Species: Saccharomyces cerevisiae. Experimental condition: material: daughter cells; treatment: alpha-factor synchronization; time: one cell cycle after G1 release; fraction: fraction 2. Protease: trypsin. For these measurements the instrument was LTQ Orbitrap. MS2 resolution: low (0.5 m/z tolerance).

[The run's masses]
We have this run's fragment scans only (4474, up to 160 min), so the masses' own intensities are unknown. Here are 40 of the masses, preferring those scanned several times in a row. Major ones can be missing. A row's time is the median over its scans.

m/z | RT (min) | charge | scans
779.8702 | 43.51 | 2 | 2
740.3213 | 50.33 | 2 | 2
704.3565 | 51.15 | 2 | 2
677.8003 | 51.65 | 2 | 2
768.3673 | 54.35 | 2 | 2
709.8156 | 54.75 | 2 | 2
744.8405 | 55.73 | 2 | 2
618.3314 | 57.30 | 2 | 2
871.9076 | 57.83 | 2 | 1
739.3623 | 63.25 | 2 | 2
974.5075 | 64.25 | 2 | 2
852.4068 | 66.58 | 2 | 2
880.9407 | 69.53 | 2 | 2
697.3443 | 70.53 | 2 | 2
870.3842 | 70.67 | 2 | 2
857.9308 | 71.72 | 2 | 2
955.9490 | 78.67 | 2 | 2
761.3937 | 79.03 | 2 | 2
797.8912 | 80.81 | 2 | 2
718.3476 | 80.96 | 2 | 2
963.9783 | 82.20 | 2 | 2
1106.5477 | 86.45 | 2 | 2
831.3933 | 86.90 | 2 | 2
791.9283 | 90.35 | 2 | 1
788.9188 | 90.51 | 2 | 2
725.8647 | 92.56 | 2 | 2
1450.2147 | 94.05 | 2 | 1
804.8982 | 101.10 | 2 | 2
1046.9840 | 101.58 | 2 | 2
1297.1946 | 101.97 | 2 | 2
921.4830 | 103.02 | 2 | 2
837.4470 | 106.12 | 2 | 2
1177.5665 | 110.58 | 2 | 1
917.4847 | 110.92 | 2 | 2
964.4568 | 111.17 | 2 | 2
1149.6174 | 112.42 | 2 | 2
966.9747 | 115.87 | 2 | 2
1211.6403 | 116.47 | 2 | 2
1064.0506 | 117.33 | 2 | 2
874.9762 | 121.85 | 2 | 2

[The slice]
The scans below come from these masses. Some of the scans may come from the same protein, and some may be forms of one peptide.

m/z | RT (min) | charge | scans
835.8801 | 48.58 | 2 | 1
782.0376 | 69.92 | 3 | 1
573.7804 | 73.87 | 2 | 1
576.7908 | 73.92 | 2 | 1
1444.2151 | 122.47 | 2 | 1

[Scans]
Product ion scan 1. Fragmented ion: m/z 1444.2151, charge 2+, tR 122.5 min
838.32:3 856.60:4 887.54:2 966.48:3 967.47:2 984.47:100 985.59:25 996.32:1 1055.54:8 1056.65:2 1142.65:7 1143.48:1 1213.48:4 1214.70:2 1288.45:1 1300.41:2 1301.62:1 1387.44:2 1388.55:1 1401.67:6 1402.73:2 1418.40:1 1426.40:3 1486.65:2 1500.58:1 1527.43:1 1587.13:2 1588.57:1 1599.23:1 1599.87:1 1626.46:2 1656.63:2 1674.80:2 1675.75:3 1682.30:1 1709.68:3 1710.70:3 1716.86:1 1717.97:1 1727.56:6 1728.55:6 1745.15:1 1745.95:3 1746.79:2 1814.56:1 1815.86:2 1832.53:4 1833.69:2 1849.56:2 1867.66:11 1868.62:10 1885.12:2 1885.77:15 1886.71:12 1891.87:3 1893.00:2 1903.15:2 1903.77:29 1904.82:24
Peak assignments: [(984.47, "y9"), (1903.77, "b18"), (985.59, "y9 13C"), (1904.82, "b18 13C"), (1885.77, "b18-H2O"), (1886.71, "b18-H2O 13C"), (1055.54, "y10"), (1142.65, "y11"), (1401.67, "y14"), (1213.48, "y12"), (1891.87, "y18"), (966.48, "y9-H2O"), (1745.95, "b16"), (1486.65, "b13"), (1300.41, "y13"), (1056.65, "y10 13C"), (1387.44, "b12"), (1746.79, "b16 13C"), (1402.73, "y14 13C"), (1893.00, "y18 13C"), (1143.48, "y11 13C"), (1388.55, "b12 13C")]
Leading candidate: GLDYYTGLIYEVVTSASAPPENASELK, probability 90%

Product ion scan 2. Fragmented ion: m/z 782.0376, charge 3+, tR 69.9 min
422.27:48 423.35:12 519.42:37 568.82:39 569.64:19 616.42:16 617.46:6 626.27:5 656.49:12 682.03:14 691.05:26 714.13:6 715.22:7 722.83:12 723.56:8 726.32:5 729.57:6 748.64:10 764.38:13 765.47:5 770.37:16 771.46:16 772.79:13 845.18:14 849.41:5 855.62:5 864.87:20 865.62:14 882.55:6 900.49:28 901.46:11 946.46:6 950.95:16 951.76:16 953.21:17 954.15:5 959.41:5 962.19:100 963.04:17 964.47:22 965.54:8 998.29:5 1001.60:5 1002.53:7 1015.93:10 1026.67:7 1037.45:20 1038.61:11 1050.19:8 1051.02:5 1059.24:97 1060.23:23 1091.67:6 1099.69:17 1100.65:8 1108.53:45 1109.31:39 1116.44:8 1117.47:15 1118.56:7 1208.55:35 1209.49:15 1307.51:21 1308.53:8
Peak assignments: [(422.27, "a4"), (568.82, "y10^2+"), (519.42, "y9^2+"), (1208.55, "b11"), (900.49, "y8"), (691.05, "y12^2+"), (964.47, "b9"), (1307.51, "b12"), (1037.45, "y9"), (1209.49, "b11 13C"), (845.18, "b15^2+"), (722.83, "b13^2+"), (656.49, "y6"), (1038.61, "y9 13C"), (748.64, "y13^2+"), (965.54, "b9 13C"), (1308.53, "b12 13C"), (946.46, "b9-H2O"), (626.27, "y11^2+"), (959.41, "b17^2+"), (849.41, "b8")]
Leading candidate: K(+6)VSEGDNLDEDVHEDLDAGFK(+6), probability 99%

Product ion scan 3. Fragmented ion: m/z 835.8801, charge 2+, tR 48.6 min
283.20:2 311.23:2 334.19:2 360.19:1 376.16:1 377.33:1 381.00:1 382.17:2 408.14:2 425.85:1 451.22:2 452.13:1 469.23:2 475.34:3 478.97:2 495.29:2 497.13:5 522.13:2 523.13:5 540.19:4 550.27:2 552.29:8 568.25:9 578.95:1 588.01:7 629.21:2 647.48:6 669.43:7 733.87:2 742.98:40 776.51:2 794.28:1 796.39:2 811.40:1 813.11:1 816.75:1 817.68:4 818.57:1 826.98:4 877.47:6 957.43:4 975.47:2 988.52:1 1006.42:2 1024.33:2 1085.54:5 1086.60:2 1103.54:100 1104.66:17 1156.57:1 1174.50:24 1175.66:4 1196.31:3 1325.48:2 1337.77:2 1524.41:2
Peak assignments: [(1103.54, "y10"), (742.98, "y13^2+"), (1174.50, "y11"), (1104.66, "y10 13C"), (568.25, "b5"), (552.29, "y10^2+"), (588.01, "y11^2+"), (669.43, "y12^2+"), (1085.54, "y10-H2O"), (497.13, "b4"), (1175.66, "y11 13C"), (826.98, "precursor-H2O^2+"), (540.19, "a5"), (475.34, "y4"), (1196.31, "b11"), (469.23, "a4"), (1337.77, "y12"), (629.21, "y6-H2O"), (1024.33, "b9")]
Leading candidate: ADFYAPETEGDEAKK, probability 99%

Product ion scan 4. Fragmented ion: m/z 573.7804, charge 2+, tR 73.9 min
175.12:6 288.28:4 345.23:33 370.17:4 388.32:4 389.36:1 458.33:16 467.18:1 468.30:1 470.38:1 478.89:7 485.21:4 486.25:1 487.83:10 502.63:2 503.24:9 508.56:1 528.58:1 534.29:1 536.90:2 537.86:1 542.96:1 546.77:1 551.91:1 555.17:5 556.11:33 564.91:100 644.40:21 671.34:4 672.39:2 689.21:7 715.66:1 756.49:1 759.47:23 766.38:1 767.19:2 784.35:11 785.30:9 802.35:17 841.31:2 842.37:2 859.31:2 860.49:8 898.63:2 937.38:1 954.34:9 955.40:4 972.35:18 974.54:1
Peak assignments: [(564.91, "precursor-H2O^2+"), (345.23, "y3"), (759.47, "y6"), (644.40, "y5"), (972.35, "b9"), (802.35, "b7"), (458.33, "y4"), (784.35, "b7-H2O"), (487.83, "y8^2+"), (503.24, "b5"), (954.34, "b9-H2O"), (860.49, "y7"), (478.89, "y8-H2O^2+"), (689.21, "b6"), (175.12, "y1"), (388.32, "b4"), (485.21, "b5-H2O"), (671.34, "b6-H2O"), (370.17, "b4-H2O"), (288.28, "y2"), (859.31, "b8"), (672.39, "b6-H2O 13C"), (389.36, "b4 13C")]
Leading candidate: GDNTDWLGIR, probability 99%

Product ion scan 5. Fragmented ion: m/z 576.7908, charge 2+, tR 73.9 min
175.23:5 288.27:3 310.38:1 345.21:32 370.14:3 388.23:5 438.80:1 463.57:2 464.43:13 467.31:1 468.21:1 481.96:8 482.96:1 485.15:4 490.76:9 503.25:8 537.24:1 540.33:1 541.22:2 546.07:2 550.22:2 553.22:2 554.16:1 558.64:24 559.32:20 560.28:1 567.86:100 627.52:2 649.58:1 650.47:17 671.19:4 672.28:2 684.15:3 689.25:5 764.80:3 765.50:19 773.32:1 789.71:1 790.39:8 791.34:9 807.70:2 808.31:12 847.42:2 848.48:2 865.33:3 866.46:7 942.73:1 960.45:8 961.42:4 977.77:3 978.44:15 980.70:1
Relative to scan 4, this peptide measures about 6.02 Da heavier. Shared peaks include scan 4's b4, b5 and b6. Moved by the same mass, divided by the ion's charge: scan 4's y4 to 464.43, y5 to 650.47, y6 to 765.50, y7 to 866.46, y8^2+ to 490.76.
Peak assignments: [(567.86, "precursor-H2O^2+"), (765.50, "y6"), (650.47, "y5"), (464.43, "y4"), (490.76, "y8^2+"), (481.96, "y8-H2O^2+"), (503.25, "b5"), (866.46, "y7"), (689.25, "b6"), (388.23, "b4"), (671.19, "b6-H2O"), (485.15, "b5-H2O"), (370.14, "b4-H2O")]
Leading candidate: GDNTDWLGIR(+6), probability 99%

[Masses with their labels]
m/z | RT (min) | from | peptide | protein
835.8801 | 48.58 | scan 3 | ADFYAPETEGDEAKK | DRS1
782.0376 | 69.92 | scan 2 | K(+6)VSEGDNLDEDVHEDLDAGFK(+6) | DRS1
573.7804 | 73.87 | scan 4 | GDNTDWLGIR | ARO1
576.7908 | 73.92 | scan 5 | GDNTDWLGIR(+6) | ARO1
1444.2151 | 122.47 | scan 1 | GLDYYTGLIYEVVTSASAPPENASELK | HTS1

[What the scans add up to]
- Scans 2 and 3: 2 peptides of ATP-dependent RNA helicase DRS1 (DRS1, P32892). These scans cover residues 52-72 and 213-227 of its 752 residues.